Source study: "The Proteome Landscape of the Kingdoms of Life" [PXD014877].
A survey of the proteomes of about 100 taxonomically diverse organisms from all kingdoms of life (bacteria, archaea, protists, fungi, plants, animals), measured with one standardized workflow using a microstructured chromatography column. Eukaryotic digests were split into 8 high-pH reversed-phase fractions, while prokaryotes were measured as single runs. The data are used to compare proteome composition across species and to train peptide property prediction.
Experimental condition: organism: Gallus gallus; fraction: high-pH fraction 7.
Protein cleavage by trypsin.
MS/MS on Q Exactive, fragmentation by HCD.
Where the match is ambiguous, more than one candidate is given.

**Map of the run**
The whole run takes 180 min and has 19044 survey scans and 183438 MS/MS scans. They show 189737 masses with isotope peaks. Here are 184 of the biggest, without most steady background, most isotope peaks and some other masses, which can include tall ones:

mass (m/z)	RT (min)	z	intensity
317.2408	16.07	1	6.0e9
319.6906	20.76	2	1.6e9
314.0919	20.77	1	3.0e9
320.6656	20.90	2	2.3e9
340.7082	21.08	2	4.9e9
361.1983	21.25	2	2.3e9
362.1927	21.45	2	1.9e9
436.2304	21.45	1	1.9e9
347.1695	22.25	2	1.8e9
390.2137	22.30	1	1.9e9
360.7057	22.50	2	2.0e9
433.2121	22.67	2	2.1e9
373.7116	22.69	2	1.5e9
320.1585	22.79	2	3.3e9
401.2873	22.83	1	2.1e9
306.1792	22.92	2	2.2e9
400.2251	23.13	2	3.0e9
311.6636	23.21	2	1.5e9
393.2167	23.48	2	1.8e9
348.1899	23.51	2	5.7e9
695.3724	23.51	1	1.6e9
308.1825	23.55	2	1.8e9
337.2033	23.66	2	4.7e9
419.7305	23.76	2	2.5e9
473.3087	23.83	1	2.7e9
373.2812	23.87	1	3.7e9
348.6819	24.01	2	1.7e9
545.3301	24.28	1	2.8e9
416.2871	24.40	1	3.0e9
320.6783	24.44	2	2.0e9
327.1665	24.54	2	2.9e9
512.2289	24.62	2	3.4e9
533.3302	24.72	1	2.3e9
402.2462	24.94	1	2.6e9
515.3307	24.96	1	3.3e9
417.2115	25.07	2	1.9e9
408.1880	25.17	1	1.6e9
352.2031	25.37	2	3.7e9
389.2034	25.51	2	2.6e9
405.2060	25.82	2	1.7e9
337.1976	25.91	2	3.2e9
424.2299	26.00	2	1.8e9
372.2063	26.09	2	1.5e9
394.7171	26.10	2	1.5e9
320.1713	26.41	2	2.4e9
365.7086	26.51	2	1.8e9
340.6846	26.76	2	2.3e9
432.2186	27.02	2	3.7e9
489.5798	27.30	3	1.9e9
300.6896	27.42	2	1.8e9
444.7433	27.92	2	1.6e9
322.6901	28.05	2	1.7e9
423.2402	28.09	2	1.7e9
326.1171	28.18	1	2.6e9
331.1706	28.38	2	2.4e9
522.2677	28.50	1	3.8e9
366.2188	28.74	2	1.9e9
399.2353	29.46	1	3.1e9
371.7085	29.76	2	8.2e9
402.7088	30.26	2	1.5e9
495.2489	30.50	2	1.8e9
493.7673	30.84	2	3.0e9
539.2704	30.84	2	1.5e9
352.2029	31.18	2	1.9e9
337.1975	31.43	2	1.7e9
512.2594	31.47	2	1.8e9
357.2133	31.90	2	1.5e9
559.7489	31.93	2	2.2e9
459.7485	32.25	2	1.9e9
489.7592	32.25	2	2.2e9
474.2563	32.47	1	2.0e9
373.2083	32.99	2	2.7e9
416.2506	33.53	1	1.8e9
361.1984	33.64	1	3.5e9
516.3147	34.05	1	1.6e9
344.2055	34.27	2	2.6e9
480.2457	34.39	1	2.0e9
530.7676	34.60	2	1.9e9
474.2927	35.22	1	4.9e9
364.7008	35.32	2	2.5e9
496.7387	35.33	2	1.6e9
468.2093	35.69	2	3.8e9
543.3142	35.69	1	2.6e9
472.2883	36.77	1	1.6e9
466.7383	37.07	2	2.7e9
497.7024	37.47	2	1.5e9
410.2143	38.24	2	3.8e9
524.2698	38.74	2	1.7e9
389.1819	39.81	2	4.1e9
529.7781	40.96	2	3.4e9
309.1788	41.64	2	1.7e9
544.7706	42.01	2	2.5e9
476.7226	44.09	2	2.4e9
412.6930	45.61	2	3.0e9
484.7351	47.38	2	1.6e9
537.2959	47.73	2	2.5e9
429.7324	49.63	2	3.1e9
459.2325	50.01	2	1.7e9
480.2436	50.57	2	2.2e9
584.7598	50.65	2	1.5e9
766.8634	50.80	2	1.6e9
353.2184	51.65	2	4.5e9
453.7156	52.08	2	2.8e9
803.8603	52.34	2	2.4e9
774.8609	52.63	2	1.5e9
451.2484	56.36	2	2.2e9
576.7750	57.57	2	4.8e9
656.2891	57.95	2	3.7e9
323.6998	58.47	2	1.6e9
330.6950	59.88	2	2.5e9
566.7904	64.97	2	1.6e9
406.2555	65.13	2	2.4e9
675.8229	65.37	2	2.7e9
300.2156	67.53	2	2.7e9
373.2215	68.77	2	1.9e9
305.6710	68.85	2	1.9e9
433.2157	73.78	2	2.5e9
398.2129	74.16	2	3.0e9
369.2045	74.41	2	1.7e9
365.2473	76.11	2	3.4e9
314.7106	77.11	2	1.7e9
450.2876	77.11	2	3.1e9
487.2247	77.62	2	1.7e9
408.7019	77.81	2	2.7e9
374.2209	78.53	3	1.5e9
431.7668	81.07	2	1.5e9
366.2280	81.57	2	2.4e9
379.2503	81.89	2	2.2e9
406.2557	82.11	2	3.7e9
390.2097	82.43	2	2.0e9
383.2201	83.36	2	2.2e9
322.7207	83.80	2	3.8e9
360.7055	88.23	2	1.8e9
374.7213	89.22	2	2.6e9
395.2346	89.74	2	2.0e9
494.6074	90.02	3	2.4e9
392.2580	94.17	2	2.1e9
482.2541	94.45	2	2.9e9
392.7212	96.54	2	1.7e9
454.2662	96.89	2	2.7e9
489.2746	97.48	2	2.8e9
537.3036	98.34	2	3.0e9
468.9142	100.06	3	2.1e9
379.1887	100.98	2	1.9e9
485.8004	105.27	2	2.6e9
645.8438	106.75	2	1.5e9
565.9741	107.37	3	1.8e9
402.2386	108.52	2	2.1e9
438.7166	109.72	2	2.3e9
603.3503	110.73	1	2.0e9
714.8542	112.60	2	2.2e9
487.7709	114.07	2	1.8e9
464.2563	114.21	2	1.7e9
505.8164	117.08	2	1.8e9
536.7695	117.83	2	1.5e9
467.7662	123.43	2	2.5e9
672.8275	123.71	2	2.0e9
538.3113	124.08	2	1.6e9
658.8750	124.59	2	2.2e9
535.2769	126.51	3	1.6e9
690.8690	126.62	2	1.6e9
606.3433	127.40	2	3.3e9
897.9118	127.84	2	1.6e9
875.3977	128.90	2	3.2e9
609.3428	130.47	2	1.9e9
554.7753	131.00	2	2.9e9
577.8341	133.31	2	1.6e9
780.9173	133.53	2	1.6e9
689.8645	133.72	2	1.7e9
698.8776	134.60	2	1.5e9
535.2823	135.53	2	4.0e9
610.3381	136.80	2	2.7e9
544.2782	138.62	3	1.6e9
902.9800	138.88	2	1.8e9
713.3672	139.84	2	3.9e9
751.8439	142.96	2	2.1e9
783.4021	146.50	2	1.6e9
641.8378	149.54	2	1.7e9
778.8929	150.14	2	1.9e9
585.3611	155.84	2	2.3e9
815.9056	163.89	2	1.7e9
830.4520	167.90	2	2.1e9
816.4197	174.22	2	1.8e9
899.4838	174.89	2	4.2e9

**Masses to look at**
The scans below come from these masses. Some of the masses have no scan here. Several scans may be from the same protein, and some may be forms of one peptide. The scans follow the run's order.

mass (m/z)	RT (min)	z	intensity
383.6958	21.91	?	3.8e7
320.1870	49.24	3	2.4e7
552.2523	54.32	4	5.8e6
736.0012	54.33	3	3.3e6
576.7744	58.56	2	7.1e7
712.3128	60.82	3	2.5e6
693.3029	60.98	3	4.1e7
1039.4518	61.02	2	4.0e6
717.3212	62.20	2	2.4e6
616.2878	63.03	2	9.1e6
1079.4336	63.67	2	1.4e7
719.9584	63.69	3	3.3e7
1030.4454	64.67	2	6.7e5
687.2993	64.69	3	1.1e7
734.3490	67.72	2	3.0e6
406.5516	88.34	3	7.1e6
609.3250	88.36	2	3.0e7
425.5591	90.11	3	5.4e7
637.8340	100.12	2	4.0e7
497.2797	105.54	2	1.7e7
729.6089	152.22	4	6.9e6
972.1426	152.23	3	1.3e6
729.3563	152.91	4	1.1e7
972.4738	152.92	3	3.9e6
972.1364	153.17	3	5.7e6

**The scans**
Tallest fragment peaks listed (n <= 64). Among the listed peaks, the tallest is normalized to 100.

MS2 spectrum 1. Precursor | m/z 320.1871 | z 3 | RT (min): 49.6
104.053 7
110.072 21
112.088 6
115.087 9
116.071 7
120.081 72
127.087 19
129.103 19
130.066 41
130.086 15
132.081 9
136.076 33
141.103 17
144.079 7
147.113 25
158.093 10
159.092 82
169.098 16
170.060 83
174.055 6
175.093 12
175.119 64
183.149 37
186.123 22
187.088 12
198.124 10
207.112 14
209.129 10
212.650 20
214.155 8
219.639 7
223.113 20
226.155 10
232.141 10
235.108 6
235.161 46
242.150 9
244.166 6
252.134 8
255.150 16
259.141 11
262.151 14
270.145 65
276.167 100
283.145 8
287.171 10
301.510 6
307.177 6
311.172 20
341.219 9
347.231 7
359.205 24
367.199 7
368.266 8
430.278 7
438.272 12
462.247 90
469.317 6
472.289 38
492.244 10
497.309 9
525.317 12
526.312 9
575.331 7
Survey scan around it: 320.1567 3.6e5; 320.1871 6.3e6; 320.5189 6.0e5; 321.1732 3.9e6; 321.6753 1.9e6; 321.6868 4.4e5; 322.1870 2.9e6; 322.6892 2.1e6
Ion assignments:
175.119: y1
276.167: y2
462.247: y3
575.331: y4
287.171: b2
497.309: b4
158.093: y1-NH3
259.141: y2-NH3
223.113: y3-NH3(2+)
270.145: b2-NH3
367.199: b3-NH3
469.317: a4
112.088: imm. R-NH3
159.092: imm. W
Sequences that fit:
* TK(cam)PIWTR (confidence 0.35)
* TK(cam)PLWTR (confidence 0.35)
These differ only by I and L, which have the same mass.
Source protein: Heat shock protein HSP 90-alpha (HSP90AA1, P11501) (or a close relative), if the peptide is right

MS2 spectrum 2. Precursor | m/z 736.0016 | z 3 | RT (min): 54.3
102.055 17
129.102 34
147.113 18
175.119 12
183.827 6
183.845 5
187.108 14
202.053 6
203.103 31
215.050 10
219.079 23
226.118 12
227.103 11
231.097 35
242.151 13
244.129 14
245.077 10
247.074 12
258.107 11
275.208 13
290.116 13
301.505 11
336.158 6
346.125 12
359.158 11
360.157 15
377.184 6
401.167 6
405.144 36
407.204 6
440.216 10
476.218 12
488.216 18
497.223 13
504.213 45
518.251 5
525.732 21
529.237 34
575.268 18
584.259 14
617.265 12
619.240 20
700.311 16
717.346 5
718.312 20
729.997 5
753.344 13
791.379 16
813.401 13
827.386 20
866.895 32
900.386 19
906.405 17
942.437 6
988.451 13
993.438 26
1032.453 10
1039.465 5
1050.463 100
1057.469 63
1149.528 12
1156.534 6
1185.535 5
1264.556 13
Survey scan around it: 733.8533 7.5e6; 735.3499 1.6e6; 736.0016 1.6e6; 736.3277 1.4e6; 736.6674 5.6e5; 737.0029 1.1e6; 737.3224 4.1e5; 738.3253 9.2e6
Ion assignments:
147.113: y1
275.208: y2
791.379: y6
906.405: y7
993.438: y8
497.223: y8(2+)
1050.463: y9
525.732: y9(2+)
1149.528: y10
575.268: y10(2+)
1264.556: y11
866.895: y15(2+)
988.451: y17(2+)
231.097: b2
346.125: b3
700.311: b6
813.401: b7
407.204: b7(2+)
942.437: b8
1057.469: b9
529.237: b9(2+)
1156.534: b10
129.102: y1-H2O
488.216: y8-H2O(2+)
1032.453: y9-H2O
1039.465: b9-H2O
203.103: a2
729.997: parent-H2O(3+)
227.103: PE internal
244.129: DK internal
245.077: ED internal
359.158: DVGS internal
401.167: EDVG internal
584.259: PEIED internal
102.055: imm. E
Sequences that fit:
* TEDKPEIEDVGSDEEEEKK (confidence 0.99)
Source protein: Heat shock protein HSP 90-alpha (HSP90AA1, P11501)

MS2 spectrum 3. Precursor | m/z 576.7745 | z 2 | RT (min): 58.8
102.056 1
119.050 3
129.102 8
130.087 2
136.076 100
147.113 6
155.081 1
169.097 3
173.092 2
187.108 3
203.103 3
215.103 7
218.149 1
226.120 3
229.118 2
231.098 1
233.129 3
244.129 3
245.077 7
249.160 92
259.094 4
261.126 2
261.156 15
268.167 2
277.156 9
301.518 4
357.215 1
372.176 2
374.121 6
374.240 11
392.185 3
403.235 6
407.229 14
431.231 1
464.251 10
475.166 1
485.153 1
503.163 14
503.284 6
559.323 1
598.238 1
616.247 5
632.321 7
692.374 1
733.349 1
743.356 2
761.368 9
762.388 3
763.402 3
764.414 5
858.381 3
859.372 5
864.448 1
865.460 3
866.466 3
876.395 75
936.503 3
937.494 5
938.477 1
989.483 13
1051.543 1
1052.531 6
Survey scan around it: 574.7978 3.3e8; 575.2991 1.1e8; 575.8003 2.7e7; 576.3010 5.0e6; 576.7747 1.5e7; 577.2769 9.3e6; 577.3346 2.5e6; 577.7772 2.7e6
Ion assignments:
147.113: y1
261.156: y2
374.240: y3
503.284: y4
632.321: y5
761.368: y6
876.395: y7
989.483: y8
277.156: b2
392.185: b3
129.102: y1-H2O
130.087: y1-NH3
244.129: y2-NH3
357.215: y3-NH3
743.356: y6-H2O
372.176: y6-H2O(2+)
858.381: y7-H2O
859.372: y7-NH3
249.160: a2
229.118: ID internal
231.098: EE-CO internal
245.077: DE internal
259.094: EE internal
374.121: DEE internal
503.163: DEEE internal
102.056: imm. E
136.076: imm. Y
Sequences that fit:
* YIDEEELNK (confidence 0.99)
Source protein: Heat shock protein HSP 90-alpha (HSP90AA1, P11501)

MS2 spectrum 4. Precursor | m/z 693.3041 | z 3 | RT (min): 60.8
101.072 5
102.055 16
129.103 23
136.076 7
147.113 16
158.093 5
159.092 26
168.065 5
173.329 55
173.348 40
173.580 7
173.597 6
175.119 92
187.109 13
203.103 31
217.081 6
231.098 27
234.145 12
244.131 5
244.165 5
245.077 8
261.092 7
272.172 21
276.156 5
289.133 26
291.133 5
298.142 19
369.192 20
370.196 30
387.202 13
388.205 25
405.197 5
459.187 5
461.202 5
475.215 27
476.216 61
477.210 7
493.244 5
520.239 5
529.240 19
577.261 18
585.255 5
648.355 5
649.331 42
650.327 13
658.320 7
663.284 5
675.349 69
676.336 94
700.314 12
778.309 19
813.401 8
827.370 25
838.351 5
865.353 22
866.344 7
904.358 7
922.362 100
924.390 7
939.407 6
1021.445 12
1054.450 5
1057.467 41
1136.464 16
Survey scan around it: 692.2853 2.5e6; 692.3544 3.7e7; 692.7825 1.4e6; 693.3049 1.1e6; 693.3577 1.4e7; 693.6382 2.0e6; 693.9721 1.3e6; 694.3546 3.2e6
Against scan 2, this peptide measures about 128.09 Da lighter. Shared peaks include scan 2's b2, b6, b7, b9, b9(2+) and y1. Shifted by that mass: that scan's y6 to 663.284 (y5 here), y7 to 778.309 (y6 here), y8 to 865.353 (y7 here), y9 to 922.362 (y8 here), y10 to 1021.445 (y9 here).
Ion assignments:
147.113: y1
276.156: y2
405.197: y3
203.103: y3(2+)
663.284: y5
778.309: y6
865.353: y7
922.362: y8
1021.445: y9
1136.464: y10
231.098: b2
700.314: b6
813.401: b7
1057.467: b9
529.240: b9(2+)
129.103: y1-H2O
904.358: y8-H2O
520.239: b9-H2O(2+)
244.131: VGS internal
102.055: imm. E
Sequences that fit:
* TEDKPEIEDVGSDEEEEK (confidence 0.99)
Source protein: Heat shock protein HSP 90-alpha (HSP90AA1, P11501)

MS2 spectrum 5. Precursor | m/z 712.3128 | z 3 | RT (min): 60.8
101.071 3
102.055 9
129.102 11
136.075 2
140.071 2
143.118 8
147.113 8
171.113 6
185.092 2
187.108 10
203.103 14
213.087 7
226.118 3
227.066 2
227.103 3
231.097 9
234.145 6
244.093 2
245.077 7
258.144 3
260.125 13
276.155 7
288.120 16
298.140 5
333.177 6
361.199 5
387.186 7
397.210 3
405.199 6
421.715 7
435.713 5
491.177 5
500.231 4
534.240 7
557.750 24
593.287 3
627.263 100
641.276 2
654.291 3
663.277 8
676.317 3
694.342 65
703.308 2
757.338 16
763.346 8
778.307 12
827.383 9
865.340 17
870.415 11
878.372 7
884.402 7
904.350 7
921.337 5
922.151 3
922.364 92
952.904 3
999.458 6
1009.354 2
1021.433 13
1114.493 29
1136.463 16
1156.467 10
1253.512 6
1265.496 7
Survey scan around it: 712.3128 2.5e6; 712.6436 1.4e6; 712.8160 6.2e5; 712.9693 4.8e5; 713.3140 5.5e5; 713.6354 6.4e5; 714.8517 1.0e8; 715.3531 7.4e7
Against scan 4, the neutral mass is about 57.03 Da heavier. Recurring here: that scan's y3, y3(2+), y5, y6, y7, y8, y9 and y10. Shifted by that mass, divided by the ion's charge: scan 4's b6 to 757.338, b7 to 870.415, b9 to 1114.493, b9(2+) to 557.750.
Ion assignments:
147.113: y1
276.155: y2
405.199: y3
203.103: y3(2+)
534.240: y4
663.277: y5
778.307: y6
865.340: y7
922.364: y8
1021.433: y9
1136.463: y10
1265.496: y11
952.904: y16(2+)
231.097: b2
757.338: b6
870.415: b7
435.713: b7(2+)
999.458: b8
500.231: b8(2+)
1114.493: b9
557.750: b9(2+)
129.102: y1-H2O
258.144: y2-H2O
387.186: y3-H2O
904.350: y8-H2O
213.087: b2-H2O
227.066: ED-H2O internal
227.103: PE internal
245.077: ED internal
102.055: imm. E
Sequences that fit:
* TEDK(cam)PEIEDVGSDEEEEK (confidence 0.60)
* TEDKPE(cam)IEDVGSDEEEEK (confidence 0.05)
The peaks do not settle the modification site.
Source protein: Heat shock protein HSP 90-alpha (HSP90AA1, P11501), if the peptide is right

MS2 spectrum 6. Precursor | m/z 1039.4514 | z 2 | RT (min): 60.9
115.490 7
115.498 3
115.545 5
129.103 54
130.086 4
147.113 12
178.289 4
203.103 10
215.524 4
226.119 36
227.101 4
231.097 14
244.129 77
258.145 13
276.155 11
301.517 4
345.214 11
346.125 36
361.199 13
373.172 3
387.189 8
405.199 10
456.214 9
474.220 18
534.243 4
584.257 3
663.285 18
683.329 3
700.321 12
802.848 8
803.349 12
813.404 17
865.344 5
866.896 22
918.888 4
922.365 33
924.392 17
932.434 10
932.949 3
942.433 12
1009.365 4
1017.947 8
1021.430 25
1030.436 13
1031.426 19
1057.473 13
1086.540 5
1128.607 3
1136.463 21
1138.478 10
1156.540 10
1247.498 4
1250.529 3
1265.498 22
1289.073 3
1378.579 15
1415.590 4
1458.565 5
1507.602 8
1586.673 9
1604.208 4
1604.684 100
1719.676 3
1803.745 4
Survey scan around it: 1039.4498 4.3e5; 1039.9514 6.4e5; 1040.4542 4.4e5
The same neutral mass as scan 4, in a different charge state and at about the same time. The peaks in common include scan 4's y1, y2, y3, y5, y7, y8, y9 and y10.
Ion assignments:
147.113: y1
276.155: y2
405.199: y3
534.243: y4
663.285: y5
865.344: y7
922.365: y8
1021.430: y9
1136.463: y10
1265.498: y11
1378.579: y12
1604.684: y14
802.848: y14(2+)
866.896: y15(2+)
924.392: y16(2+)
231.097: b2
346.125: b3
474.220: b4
700.321: b6
813.404: b7
942.433: b8
1057.473: b9
1156.540: b10
129.103: y1-H2O
130.086: y1-NH3
258.145: y2-H2O
387.189: y3-H2O
1247.498: y11-H2O
1586.673: y14-H2O
456.214: b4-H2O
203.103: a2
1030.436: parent-H2O(2+)
227.101: PE internal
244.129: DK internal
373.172: EDK internal
584.257: PEIED internal
683.329: PEIEDV internal
803.349: y14(2+) M+1
Sequences that fit:
* TEDKPEIEDVGSDEEEEK (confidence 0.99)
Source protein: Heat shock protein HSP 90-alpha (HSP90AA1, P11501)

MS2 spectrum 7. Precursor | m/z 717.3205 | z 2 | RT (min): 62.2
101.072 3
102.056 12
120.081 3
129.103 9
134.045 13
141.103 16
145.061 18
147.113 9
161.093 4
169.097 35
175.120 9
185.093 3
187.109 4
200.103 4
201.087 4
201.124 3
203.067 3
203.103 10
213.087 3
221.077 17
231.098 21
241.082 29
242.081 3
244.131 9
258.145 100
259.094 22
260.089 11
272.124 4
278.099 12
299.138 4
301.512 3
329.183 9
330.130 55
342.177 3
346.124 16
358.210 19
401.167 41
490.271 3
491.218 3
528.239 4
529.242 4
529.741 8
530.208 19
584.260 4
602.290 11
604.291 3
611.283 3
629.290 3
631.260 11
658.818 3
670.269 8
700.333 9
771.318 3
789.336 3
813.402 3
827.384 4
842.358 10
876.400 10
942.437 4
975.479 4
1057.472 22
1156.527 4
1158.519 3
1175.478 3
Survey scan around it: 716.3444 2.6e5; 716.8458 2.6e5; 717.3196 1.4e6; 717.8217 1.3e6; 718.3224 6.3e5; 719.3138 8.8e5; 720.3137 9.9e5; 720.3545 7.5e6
Compared with scan 6, the neutral mass is about 644.26 Da lighter. Shared peaks include scan 6's b2, b3, b7, b8, b9 and b10. Moved by the same mass: that scan's y7 to 221.077 (y2 here), y8 to 278.099 (y3 here).
Ion assignments:
134.045: y1
221.077: y2
278.099: y3
231.098: b2
346.124: b3
813.402: b7
942.437: b8
1057.472: b9
529.242: b9(2+)
1156.527: b10
203.067: y2-H2O
260.089: y3-H2O
213.087: b2-H2O
203.103: a2
244.131: VGS internal
272.124: DVG internal
401.167: EDVG internal
584.260: PEIED internal
102.056: imm. E
Sequences that fit:
* TEDKPEIEDVGSD (confidence 0.99)
Source protein: Heat shock protein HSP 90-alpha (HSP90AA1, P11501)

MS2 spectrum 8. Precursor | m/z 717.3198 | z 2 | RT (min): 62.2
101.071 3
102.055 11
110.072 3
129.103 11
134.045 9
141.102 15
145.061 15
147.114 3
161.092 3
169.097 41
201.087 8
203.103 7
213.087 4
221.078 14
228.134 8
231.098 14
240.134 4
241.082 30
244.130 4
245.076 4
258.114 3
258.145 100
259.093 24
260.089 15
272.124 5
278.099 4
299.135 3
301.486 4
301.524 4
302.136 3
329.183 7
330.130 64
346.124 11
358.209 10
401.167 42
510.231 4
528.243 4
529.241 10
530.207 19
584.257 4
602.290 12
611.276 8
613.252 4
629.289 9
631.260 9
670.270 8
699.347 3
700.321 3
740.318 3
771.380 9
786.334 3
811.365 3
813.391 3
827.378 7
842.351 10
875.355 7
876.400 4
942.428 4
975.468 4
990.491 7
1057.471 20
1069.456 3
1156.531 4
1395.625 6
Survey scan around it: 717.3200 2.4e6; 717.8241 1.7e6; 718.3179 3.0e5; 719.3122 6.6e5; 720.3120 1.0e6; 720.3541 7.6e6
The same precursor as scan 7 and at about the same time. The peaks in common include scan 7's b7, b8, b9, b9(2+), b10, y1, y2 and y3.
Ion assignments:
134.045: y1
221.078: y2
278.099: y3
231.098: b2
346.124: b3
700.321: b6
813.391: b7
942.428: b8
1057.471: b9
529.241: b9(2+)
1156.531: b10
260.089: y3-H2O
213.087: b2-H2O
203.103: a2
102.055: imm. E
Sequences that fit:
* TEDKPEIEDVGSD (confidence 0.99)
Source protein: Heat shock protein HSP 90-alpha (HSP90AA1, P11501)

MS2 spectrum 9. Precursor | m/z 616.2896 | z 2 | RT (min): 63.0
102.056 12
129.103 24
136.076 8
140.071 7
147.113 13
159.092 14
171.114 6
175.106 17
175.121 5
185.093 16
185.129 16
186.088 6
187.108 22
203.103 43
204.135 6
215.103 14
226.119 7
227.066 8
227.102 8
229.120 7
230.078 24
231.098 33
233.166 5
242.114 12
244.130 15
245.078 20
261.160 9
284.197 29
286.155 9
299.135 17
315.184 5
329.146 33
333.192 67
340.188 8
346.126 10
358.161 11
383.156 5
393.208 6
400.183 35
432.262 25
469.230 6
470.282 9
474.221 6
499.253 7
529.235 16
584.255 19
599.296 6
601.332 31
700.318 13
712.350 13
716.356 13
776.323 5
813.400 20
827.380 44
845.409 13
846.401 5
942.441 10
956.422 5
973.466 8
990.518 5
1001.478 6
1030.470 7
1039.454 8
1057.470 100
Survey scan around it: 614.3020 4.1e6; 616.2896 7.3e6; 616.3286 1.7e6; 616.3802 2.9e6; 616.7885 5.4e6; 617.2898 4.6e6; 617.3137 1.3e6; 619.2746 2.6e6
Relative to scan 8, the neutral mass is about 202.06 Da lighter. The peaks in common include scan 8's b2, b3, b6, b7, b8, b9 and b9(2+).
Ion assignments:
175.106: y2
1001.478: y9
231.098: b2
346.126: b3
474.221: b4
700.318: b6
813.400: b7
942.441: b8
1057.470: b9
529.235: b9(2+)
1039.454: b9-H2O
203.103: a2
340.188: PEI internal
358.161: IED internal
469.230: PEIE internal
584.255: PEIED internal
102.056: imm. E
Sequences that fit:
* TEDKPEIEDVG (confidence 0.99)
Source protein: Heat shock protein HSP 90-alpha (HSP90AA1, P11501)

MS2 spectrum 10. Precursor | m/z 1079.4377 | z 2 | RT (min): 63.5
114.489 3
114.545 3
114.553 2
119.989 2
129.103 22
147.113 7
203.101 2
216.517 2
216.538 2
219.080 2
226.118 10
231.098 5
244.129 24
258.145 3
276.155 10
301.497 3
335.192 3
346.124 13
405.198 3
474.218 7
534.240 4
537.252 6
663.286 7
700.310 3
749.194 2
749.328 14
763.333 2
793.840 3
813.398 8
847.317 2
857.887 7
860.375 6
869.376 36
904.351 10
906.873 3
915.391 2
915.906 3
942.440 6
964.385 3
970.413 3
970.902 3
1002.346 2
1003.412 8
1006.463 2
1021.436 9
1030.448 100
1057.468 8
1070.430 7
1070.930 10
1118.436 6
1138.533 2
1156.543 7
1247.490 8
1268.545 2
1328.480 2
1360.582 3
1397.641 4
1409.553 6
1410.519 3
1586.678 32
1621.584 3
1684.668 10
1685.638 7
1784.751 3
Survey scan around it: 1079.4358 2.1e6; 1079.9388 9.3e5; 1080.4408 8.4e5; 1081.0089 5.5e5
Against scan 4, the neutral mass is about 79.97 Da heavier. Recurring here: that scan's b2, b6, b7, b9, y1, y2, y3 and y5.
Ion assignments:
147.113: y1
276.155: y2
405.198: y3
534.240: y4
663.286: y5
906.873: y15(2+)
964.385: y16(2+)
231.098: b2
346.124: b3
474.218: b4
700.310: b6
813.398: b7
942.440: b8
1057.468: b9
1156.543: b10
129.103: y1-H2O
258.145: y2-H2O
904.351: y8-H3PO4
1003.412: y9-H3PO4
1247.490: y11-H3PO4
1360.582: y12-H3PO4
1586.678: y14-H3PO4
793.840: y14-H3PO4(2+)
857.887: y15-H3PO4(2+)
915.391: y16-H3PO4(2+)
1138.533: b10-H2O
203.101: a2
1030.448: parent-H3PO4(2+)
1070.430: parent-H2O(2+)
244.129: DK internal
1070.930: parent-H2O(2+) M+1
Sequences that fit:
* TEDKPEIEDVGS(ph)DEEEEK (confidence 0.95)
Source protein: Heat shock protein HSP 90-alpha (HSP90AA1, P11501)

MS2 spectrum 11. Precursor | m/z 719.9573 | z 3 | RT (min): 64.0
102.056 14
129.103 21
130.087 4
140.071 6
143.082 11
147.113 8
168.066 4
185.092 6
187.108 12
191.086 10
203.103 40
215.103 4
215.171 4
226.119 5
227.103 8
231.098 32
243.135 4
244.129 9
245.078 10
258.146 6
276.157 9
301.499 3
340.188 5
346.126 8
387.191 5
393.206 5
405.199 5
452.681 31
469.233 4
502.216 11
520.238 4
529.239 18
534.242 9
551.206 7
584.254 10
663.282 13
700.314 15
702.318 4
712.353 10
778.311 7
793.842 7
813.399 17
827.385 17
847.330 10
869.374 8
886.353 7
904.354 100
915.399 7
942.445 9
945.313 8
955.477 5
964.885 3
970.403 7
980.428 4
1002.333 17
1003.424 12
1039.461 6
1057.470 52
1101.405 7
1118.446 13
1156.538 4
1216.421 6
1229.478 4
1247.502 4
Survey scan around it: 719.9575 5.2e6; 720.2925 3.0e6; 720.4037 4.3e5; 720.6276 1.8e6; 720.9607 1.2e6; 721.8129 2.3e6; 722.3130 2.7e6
The same neutral mass as scan 10, at another charge and at about the same time. The peaks in common include scan 10's b8, b9, b10, y1, y2, y3, y4 and y5.
Ion assignments:
147.113: y1
276.157: y2
405.199: y3
203.103: y3(2+)
534.242: y4
663.282: y5
778.311: y6
945.313: y7
1002.333: y8
1101.405: y9
551.206: y9(2+)
1216.421: y10
231.098: b2
346.126: b3
700.314: b6
813.399: b7
942.445: b8
1057.470: b9
529.239: b9(2+)
1156.538: b10
129.103: y1-H2O
130.087: y1-NH3
258.146: y2-H2O
387.191: y3-H2O
847.330: y7-H3PO4
904.354: y8-H3PO4
452.681: y8-H3PO4(2+)
1003.424: y9-H3PO4
502.216: y9-H3PO4(2+)
1118.446: y10-H3PO4
1247.502: y11-H3PO4
793.842: y14-H3PO4(2+)
915.399: y16-H3PO4(2+)
1039.461: b9-H2O
520.238: b9-H2O(2+)
187.108: DV-CO internal
215.103: DV internal
227.103: PE internal
243.135: EI internal
244.129: DK internal
245.078: ED internal
340.188: PEI internal
469.233: PEIE internal
584.254: PEIED internal
102.056: imm. E
Sequences that fit:
* TEDKPEIEDVGS(ph)DEEEEK (confidence 0.99)
Source protein: Heat shock protein HSP 90-alpha (HSP90AA1, P11501)

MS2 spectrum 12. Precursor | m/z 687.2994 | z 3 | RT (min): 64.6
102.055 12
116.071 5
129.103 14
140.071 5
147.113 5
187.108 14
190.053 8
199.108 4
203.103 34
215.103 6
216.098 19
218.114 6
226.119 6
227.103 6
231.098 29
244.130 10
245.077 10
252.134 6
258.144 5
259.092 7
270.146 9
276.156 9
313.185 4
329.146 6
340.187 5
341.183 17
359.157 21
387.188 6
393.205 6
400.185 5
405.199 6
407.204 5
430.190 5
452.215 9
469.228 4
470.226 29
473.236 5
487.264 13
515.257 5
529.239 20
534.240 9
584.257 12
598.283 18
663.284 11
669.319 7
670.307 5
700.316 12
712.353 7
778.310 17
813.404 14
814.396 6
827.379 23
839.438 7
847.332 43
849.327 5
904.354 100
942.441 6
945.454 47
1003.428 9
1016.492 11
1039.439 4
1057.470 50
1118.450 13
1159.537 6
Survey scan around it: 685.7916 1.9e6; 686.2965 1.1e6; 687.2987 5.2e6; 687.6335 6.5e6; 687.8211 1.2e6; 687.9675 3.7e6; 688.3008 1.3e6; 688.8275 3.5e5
Against scan 6, this peptide measures about 18.01 Da lighter. Recurring here: that scan's b7, b8, b9, y1, y2, y3, y4 and y5. Shifted by that mass: that scan's y7 to 847.332, y8 to 904.354, y9 to 1003.428, y10 to 1118.450.
Ion assignments:
147.113: y1
276.156: y2
405.199: y3
203.103: y3(2+)
534.240: y4
663.284: y5
778.310: y6
847.332: y7
904.354: y8
1003.428: y9
1118.450: y10
231.098: b2
700.316: b6
813.404: b7
407.204: b7(2+)
942.441: b8
1057.470: b9
529.239: b9(2+)
129.103: y1-H2O
258.144: y2-H2O
387.188: y3-H2O
598.283: b11-H2O(2+)
187.108: DV-CO internal
199.108: PE-CO internal
215.103: DV internal
226.119: VGS(-h2o) internal
227.103: PE internal
244.130: DK internal
245.077: ED internal
259.092: EE internal
340.187: PEI internal
341.183: DKP internal
469.228: PEIE internal
470.226: EDKP internal
584.257: PEIED internal
102.055: imm. E
Sequences that fit:
* TEDKPEIEDVGS(-h2o)DEEEEK (confidence 0.80)
* TEDKPEIEDVGSD(-h2o)EEEEK (confidence 0.10)
The peaks do not settle the modification site.
Source protein: Heat shock protein HSP 90-alpha (HSP90AA1, P11501)

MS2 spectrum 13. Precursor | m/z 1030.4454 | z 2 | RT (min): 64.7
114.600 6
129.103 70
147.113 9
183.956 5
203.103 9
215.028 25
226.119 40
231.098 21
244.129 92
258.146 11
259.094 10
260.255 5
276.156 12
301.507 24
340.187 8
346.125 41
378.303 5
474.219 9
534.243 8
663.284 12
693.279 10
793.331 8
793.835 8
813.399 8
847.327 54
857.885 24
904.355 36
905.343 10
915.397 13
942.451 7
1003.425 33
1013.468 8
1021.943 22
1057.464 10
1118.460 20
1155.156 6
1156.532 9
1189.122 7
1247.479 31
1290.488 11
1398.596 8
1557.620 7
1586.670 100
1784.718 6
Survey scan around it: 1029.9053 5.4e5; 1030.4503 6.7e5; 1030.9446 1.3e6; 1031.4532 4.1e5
Against scan 6, this peptide measures about 18.01 Da lighter. The peaks in common include that scan's b7, b8, b9, b10, y1, y2, y4 and y5. Moved by the same mass: that scan's y7 to 847.327, y8 to 904.355, y9 to 1003.425, y10 to 1118.460, y11 to 1247.479.
Ion assignments:
147.113: y1
276.156: y2
534.243: y4
663.284: y5
847.327: y7
904.355: y8
1003.425: y9
1118.460: y10
1247.479: y11
1586.670: y14
793.835: y14(2+)
857.885: y15(2+)
915.397: y16(2+)
231.098: b2
346.125: b3
474.219: b4
813.399: b7
942.451: b8
1057.464: b9
1156.532: b10
1784.718: b16
129.103: y1-H2O
258.146: y2-H2O
203.103: a2
1021.943: parent-NH3(2+)
244.129: DK internal
259.094: EE internal
340.187: PEI internal
Sequences that fit:
* TEDKPEIEDVGSD(-h2o)EEEEK (confidence 0.60)
* TEDKPEIEDVGS(-h2o)DEEEEK (confidence 0.30)
The peaks do not settle the modification site.
Source protein: Heat shock protein HSP 90-alpha (HSP90AA1, P11501)

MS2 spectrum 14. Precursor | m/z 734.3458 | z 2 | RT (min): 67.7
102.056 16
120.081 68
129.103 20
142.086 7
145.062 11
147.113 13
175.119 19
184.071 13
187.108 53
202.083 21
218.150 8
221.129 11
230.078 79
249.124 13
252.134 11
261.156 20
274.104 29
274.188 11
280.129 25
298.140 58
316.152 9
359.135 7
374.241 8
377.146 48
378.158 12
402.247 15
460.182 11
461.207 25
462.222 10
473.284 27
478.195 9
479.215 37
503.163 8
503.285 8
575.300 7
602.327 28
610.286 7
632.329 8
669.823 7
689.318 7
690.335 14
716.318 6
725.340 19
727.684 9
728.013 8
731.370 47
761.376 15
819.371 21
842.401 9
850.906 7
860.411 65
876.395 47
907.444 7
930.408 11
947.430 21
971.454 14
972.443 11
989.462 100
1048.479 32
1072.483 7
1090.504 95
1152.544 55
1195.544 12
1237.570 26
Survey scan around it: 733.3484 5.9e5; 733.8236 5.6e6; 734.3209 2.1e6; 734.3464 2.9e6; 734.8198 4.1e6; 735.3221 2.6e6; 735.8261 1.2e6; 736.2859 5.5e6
Compared with scan 3, this peptide measures about 315.14 Da heavier. Recurring here: that scan's y1, y2, y3, y4, y5, y6 and y7.
Ion assignments:
147.113: y1
261.156: y2
374.241: y3
503.285: y4
632.329: y5
761.376: y6
876.395: y7
1152.544: y9
669.823: y10(2+)
316.152: b2
479.215: b3
129.103: y1-H2O
971.454: y8-H2O
972.443: y8-NH3
298.140: b2-H2O
461.207: b3-H2O
689.318: b5-H2O
102.056: a1
725.340: parent-H2O(2+)
503.163: DEEE internal
Sequences that fit:
* EK(cm)YIDEEELNK (confidence 0.75)
Source protein: Heat shock protein HSP 90-alpha (HSP90AA1, P11501), if the peptide is right

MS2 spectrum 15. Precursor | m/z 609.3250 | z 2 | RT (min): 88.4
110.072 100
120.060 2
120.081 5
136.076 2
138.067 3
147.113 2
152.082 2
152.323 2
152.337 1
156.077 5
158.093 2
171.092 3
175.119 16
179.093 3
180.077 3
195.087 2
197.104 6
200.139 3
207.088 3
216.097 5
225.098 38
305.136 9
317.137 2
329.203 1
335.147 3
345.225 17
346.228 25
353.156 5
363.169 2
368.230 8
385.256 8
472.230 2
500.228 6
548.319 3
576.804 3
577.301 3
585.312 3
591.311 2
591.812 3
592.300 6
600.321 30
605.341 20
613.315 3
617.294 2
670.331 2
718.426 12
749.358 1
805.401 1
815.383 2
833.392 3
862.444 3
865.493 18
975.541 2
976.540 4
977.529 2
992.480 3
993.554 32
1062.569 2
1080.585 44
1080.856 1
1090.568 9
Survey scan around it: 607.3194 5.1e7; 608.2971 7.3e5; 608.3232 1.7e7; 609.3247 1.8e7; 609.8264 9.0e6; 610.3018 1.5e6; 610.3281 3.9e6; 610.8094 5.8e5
Ion assignments:
175.119: y1
385.256: y3
548.319: y4
605.341: y5
718.426: y6
865.493: y7
993.554: y8
1080.585: y9
225.098: b2
353.156: b3
500.228: b4
613.315: b5
670.331: b6
833.392: b7
158.093: y1-NH3
368.230: y3-NH3
1062.569: y9-H2O
207.088: b2-H2O
335.147: b3-H2O
815.383: b7-H2O
197.104: a2
472.230: a4
585.312: a5
805.401: a7
600.321: parent-H2O(2+)
216.097: SQ internal
363.169: SQF internal
110.072: imm. H
120.081: imm. F
136.076: imm. Y
Sequences that fit:
* HSQFIGYPIR (confidence 0.99)
Source protein: Heat shock protein HSP 90-alpha (HSP90AA1, P11501)

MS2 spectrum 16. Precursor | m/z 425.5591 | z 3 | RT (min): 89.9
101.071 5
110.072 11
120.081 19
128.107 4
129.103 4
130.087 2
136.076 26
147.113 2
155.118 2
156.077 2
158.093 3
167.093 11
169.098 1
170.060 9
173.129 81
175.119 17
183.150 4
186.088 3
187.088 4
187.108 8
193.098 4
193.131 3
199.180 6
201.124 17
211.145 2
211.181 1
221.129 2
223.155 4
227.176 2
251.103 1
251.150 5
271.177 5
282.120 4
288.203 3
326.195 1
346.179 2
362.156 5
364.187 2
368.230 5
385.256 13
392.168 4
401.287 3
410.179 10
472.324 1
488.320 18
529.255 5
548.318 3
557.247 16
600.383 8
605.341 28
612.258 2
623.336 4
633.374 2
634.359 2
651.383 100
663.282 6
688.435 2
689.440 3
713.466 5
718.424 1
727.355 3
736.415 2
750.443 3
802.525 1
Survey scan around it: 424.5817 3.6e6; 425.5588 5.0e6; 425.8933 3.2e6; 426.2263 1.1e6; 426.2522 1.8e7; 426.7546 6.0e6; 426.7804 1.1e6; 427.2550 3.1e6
Relative to scan 15, this peptide measures about 57.02 Da heavier. Recurring here: scan 15's y1, y3, y4, y5 and y6. Shifted by that mass: that scan's b2 to 282.120, b3 to 410.179, b4 to 557.247, b6 to 727.355.
Ion assignments:
175.119: y1
288.203: y2
385.256: y3
193.131: y3(2+)
548.318: y4
605.341: y5
718.424: y6
282.120: b2
410.179: b3
557.247: b4
727.355: b6
158.093: y1-NH3
271.177: y2-NH3
368.230: y3-NH3
392.168: b3-H2O
167.093: a1
529.255: a4
101.071: imm. Q
110.072: imm. H
120.081: imm. F
136.076: imm. Y
Sequences that fit:
* H(cam)SQFIGYPIR (confidence 0.55)
* (cam)-HSQFIGYPIR (confidence 0.20)
The peaks do not settle the modification site.
Source protein: Heat shock protein HSP 90-alpha (HSP90AA1, P11501), if the peptide is right

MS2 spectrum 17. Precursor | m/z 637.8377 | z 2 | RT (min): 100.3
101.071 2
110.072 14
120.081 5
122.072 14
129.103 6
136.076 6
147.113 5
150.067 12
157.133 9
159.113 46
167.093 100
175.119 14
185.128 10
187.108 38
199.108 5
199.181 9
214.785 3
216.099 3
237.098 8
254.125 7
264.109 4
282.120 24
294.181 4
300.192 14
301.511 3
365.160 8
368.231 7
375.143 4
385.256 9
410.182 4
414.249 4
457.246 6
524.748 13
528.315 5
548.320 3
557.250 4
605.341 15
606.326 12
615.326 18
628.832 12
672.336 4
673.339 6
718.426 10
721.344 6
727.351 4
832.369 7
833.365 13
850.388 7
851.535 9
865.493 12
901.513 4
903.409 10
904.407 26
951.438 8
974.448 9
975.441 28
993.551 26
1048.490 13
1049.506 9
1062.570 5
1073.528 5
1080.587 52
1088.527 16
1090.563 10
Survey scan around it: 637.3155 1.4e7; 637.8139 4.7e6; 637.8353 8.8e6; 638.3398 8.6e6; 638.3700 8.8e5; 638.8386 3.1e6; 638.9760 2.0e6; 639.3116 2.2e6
Against scan 15, the neutral mass is about 57.03 Da heavier. Shared peaks include scan 15's y1, y3, y4, y5, y6, y7, y8 and y9. Moved by the same mass: scan 15's b2 to 282.120, b3 to 410.182, b4 to 557.250, b6 to 727.351.
Ion assignments:
175.119: y1
385.256: y3
548.320: y4
605.341: y5
718.426: y6
865.493: y7
993.551: y8
1080.587: y9
282.120: b2
410.182: b3
557.250: b4
727.351: b6
368.231: y3-NH3
1062.570: y9-H2O
264.109: b2-H2O
167.093: a1
254.125: a2
628.832: parent-H2O(2+)
216.099: SQ internal
101.071: imm. Q
110.072: imm. H
120.081: imm. F
136.076: imm. Y
Sequences that fit:
* H(cam)SQFIGYPIR (confidence 0.80)
* (cam)-HSQFIGYPIR (confidence 0.10)
The peaks do not settle the modification site.
Source protein: Heat shock protein HSP 90-alpha (HSP90AA1, P11501)

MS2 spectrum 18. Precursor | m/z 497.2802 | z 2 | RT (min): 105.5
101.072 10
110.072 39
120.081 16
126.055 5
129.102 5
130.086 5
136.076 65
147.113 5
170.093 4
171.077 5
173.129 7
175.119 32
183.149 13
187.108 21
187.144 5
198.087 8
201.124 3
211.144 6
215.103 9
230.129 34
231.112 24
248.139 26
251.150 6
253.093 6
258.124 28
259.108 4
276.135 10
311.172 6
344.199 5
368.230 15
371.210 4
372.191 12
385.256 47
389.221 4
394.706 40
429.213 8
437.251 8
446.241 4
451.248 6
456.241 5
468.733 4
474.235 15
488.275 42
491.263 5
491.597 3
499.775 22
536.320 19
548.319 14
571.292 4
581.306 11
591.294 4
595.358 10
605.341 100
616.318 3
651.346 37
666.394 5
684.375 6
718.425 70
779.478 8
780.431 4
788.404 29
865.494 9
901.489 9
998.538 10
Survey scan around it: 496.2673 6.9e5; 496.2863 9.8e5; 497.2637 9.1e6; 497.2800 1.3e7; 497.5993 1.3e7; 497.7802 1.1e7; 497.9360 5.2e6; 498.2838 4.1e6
Against scan 15, the neutral mass is about 224.09 Da lighter. Shared peaks include scan 15's y1, y3, y4, y5, y6 and y7. Shifted by that mass: scan 15's b4 to 276.135 (b2 here), b5 to 389.221 (b3 here), b6 to 446.241 (b4 here).
Ion assignments:
175.119: y1
385.256: y3
548.319: y4
605.341: y5
718.425: y6
865.494: y7
276.135: b2
389.221: b3
446.241: b4
368.230: y3-NH3
258.124: b2-H2O
259.108: b2-NH3
371.210: b3-H2O
372.191: b3-NH3
429.213: b4-NH3
591.294: b5-H2O
101.072: a1
248.139: a2
488.275: parent-H2O(2+)
183.149: PI-CO internal
211.144: PI internal
120.081: imm. F
136.076: imm. Y
Sequences that fit:
* QFIGYPIR (confidence 0.99)
Source protein: Heat shock protein HSP 90-alpha (HSP90AA1, P11501)

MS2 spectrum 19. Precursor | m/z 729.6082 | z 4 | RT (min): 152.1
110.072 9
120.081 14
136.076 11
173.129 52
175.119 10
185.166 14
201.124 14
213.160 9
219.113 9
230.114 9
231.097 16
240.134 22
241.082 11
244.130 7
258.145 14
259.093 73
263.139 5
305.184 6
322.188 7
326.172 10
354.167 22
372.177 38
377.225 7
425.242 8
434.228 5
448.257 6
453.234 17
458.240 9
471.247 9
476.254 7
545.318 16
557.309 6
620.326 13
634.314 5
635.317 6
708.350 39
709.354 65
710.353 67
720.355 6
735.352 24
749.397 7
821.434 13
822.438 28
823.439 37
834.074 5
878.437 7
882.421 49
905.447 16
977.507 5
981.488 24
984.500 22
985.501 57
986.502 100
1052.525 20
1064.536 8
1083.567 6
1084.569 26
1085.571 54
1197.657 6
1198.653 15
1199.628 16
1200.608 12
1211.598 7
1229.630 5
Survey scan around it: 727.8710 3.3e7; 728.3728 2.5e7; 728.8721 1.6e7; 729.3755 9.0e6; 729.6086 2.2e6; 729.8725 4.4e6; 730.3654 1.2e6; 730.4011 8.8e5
Ion assignments:
175.119: y1
322.188: y2
749.397: y6
878.437: y7
977.507: y8
1064.536: y9
1211.598: y10
834.074: y20(3+)
201.124: b2
173.129: a2
110.072: imm. H
120.081: imm. F
Sequences that fit:
* SLTNDWEDHLAVK(cm)HFSVEGQLEFR (confidence 0.30)
Source protein: Heat shock protein HSP 90-alpha (HSP90AA1, P11501) (or a close relative), if the peptide is right

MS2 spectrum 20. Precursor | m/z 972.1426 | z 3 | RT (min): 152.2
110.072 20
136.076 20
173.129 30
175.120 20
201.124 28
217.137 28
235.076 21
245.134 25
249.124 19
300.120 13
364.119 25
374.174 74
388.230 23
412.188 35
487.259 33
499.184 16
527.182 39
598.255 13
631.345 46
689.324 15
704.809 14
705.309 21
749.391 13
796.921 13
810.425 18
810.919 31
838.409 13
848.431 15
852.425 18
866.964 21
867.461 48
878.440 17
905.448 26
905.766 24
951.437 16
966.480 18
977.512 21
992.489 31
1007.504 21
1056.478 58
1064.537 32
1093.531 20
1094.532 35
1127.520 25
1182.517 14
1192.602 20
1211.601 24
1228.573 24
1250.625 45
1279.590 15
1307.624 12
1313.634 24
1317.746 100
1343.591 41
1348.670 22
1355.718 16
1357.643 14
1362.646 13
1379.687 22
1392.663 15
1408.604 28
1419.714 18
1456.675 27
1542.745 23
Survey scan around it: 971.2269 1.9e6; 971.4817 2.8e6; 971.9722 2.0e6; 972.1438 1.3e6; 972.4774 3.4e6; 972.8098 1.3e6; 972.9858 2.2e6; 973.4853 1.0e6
Ion assignments:
175.120: y1
749.391: y6
878.440: y7
977.512: y8
1064.537: y9
1211.601: y10
1348.670: y11
1192.602: y19(2+)
1357.643: y22(2+)
201.124: b2
852.425: b14(2+)
173.129: a2
966.480: parent-NH3(3+)
110.072: imm. H
Sequences that fit:
* SLTNDWEDHLAVK(cam)HFSVEGQLEFR (confidence 0.25)
* SLTNDWEDH(cam)LAVKHFSVEGQLEFR (confidence 0.10)
The peaks do not settle the modification site.
Source protein: Heat shock protein HSP 90-alpha (HSP90AA1, P11501) (or a close relative), if the peptide is right

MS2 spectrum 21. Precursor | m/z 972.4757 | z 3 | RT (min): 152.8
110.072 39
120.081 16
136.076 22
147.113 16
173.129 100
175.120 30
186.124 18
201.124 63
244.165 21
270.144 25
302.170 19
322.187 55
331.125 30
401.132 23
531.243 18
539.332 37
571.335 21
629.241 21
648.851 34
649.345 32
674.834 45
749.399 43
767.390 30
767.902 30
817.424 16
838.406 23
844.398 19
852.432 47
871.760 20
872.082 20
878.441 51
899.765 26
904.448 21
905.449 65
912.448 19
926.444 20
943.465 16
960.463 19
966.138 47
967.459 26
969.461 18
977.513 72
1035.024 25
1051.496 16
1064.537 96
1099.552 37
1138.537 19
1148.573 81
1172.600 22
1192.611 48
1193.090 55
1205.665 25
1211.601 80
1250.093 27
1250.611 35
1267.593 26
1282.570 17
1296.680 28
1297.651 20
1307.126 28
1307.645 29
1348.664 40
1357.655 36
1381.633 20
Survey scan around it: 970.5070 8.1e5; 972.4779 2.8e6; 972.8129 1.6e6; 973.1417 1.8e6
Ion assignments:
175.120: y1
322.187: y2
749.399: y6
878.441: y7
977.513: y8
1064.537: y9
1211.601: y10
1348.664: y11
674.834: y11(2+)
817.424: y13(2+)
1193.090: y19(2+)
1250.611: y20(2+)
1307.645: y21(2+)
872.082: y21(3+)
943.465: y23(3+)
201.124: b2
302.170: b3
531.243: b5
1282.570: b11
1381.633: b12
926.444: b15(2+)
960.463: y8-NH3
844.398: b14-NH3(2+)
173.129: a2
331.125: TND internal
110.072: imm. H
120.081: imm. F
Sequences that fit:
* SLTNDWEDHLAVK(cm)HFSVEGQLEFR (confidence 0.75)
Source protein: Heat shock protein HSP 90-alpha (HSP90AA1, P11501) (or a close relative), if the peptide is right

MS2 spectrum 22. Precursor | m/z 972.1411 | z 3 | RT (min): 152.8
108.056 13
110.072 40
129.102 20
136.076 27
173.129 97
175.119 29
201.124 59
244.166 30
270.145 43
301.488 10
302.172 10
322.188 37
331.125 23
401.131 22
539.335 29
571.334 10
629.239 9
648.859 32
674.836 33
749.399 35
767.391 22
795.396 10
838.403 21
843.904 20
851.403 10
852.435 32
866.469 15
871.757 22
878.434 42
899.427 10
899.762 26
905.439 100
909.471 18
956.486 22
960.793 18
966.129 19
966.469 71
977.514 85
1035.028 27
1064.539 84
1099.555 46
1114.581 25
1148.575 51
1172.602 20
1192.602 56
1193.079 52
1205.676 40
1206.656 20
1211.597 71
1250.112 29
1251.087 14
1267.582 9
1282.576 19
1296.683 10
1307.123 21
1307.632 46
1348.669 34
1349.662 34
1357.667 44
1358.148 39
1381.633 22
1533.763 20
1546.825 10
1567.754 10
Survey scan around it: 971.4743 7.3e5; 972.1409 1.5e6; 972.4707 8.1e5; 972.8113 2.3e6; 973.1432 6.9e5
Ion assignments:
175.119: y1
322.188: y2
749.399: y6
878.434: y7
977.514: y8
1064.539: y9
1211.597: y10
1348.669: y11
674.836: y11(2+)
1533.763: y12
767.391: y12(2+)
852.435: y14(2+)
1035.028: y17(2+)
1099.555: y18(2+)
1192.602: y19(2+)
1250.112: y20(2+)
1307.123: y21(2+)
871.757: y21(3+)
1357.667: y22(2+)
905.439: y22(3+)
201.124: b2
302.172: b3
1282.576: b11
1381.633: b12
843.904: b14-NH3(2+)
173.129: a2
966.129: parent-H2O(3+)
966.469: parent-NH3(3+)
331.125: TND internal
110.072: imm. H
1307.632: y21(2+) M+1
1349.662: y11 M+1
Sequences that fit:
* SLTNDWEDHLAVK(cam)HFSVEGQLEFR (confidence 0.90)
Source protein: Heat shock protein HSP 90-alpha (HSP90AA1, P11501) (or a close relative)

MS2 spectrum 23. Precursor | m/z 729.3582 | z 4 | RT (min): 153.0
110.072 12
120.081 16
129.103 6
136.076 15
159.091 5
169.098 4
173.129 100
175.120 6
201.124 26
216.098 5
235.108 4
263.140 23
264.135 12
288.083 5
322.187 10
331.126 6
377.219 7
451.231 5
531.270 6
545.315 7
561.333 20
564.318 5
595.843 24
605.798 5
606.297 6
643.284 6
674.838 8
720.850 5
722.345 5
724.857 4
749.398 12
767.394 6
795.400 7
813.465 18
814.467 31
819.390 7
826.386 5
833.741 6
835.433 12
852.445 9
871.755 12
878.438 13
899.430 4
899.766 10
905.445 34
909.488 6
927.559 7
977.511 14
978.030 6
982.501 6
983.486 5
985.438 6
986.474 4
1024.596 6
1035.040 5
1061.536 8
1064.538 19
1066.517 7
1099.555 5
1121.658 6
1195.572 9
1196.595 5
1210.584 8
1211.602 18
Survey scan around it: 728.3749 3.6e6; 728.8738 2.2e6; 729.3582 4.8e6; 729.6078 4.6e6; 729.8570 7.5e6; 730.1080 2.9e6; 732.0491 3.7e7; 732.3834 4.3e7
Same neutral mass as scan 22, at another charge and at about the same time. Shared peaks include that scan's y10, y11(2+), y12(2+), y14(2+), y17(2+), y18(2+), y21(3+) and y22(3+).
Ion assignments:
175.120: y1
322.187: y2
451.231: y3
564.318: y4
749.398: y6
878.438: y7
977.511: y8
1064.538: y9
1211.602: y10
674.838: y11(2+)
767.394: y12(2+)
852.445: y14(2+)
1035.040: y17(2+)
1099.555: y18(2+)
795.400: y19(3+)
833.741: y20(3+)
871.755: y21(3+)
905.445: y22(3+)
201.124: b2
173.129: a2
724.857: parent-H2O(4+)
216.098: TN internal
235.108: FS internal
331.126: TND internal
110.072: imm. H
120.081: imm. F
159.091: imm. W
Sequences that fit:
* SLTNDWEDHLAVK(cam)HFSVEGQLEFR (confidence 0.85)
Source protein: Heat shock protein HSP 90-alpha (HSP90AA1, P11501) (or a close relative)

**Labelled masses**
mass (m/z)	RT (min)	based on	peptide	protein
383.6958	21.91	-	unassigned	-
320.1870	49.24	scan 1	TK(cam)PIWTR (only a guess)	HSP90AA1 (or a close relative), if the peptide is right
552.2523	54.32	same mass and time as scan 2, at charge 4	TEDKPEIEDVGSDEEEEKK	HSP90AA1
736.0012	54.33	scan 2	TEDKPEIEDVGSDEEEEKK	HSP90AA1
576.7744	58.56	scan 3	YIDEEELNK	HSP90AA1
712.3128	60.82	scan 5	TEDK(cam)PEIEDVGSDEEEEK (uncertain)	HSP90AA1, if the peptide is right
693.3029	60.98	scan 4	TEDKPEIEDVGSDEEEEK	HSP90AA1
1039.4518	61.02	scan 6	TEDKPEIEDVGSDEEEEK	HSP90AA1
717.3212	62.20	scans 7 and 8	TEDKPEIEDVGSD	HSP90AA1
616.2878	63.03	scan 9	TEDKPEIEDVG	HSP90AA1
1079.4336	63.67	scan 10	TEDKPEIEDVGS(ph)DEEEEK	HSP90AA1
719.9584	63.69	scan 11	TEDKPEIEDVGS(ph)DEEEEK	HSP90AA1
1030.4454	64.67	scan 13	TEDKPEIEDVGSD(-h2o)EEEEK (site uncertain)	HSP90AA1
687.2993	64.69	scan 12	TEDKPEIEDVGS(-h2o)DEEEEK (site uncertain)	HSP90AA1
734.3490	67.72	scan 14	EK(cm)YIDEEELNK (uncertain)	HSP90AA1, if the peptide is right
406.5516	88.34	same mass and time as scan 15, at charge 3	HSQFIGYPIR	HSP90AA1
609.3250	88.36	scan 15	HSQFIGYPIR	HSP90AA1
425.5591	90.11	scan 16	H(cam)SQFIGYPIR (uncertain)	HSP90AA1, if the peptide is right
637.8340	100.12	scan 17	H(cam)SQFIGYPIR (site uncertain)	HSP90AA1
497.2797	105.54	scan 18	QFIGYPIR	HSP90AA1
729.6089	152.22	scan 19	SLTNDWEDHLAVK(cm)HFSVEGQLEFR (only a guess)	HSP90AA1 (or a close relative), if the peptide is right
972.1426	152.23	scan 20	SLTNDWEDHLAVK(cam)HFSVEGQLEFR (only a guess)	HSP90AA1 (or a close relative), if the peptide is right
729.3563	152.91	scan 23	SLTNDWEDHLAVK(cam)HFSVEGQLEFR	HSP90AA1 (or a close relative)
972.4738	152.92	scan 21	SLTNDWEDHLAVK(cm)HFSVEGQLEFR (uncertain)	HSP90AA1 (or a close relative), if the peptide is right
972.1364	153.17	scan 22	SLTNDWEDHLAVK(cam)HFSVEGQLEFR	HSP90AA1 (or a close relative)

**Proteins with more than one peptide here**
- Scans 2, 3, 4, 6, 7, 8, 9, 10, 11, 12, 13, 15, 17, 18, 22 and 23: 8 peptides of Heat shock protein HSP 90-alpha (HSP90AA1, P11501). These scans cover residues 209-218, 248-266, 280-288 and 311-334 of its 728 residues. 1 of the peptides could also come from a close relative. Scans 1, 5, 14, 16, 19, 20 and 21 may belong here too.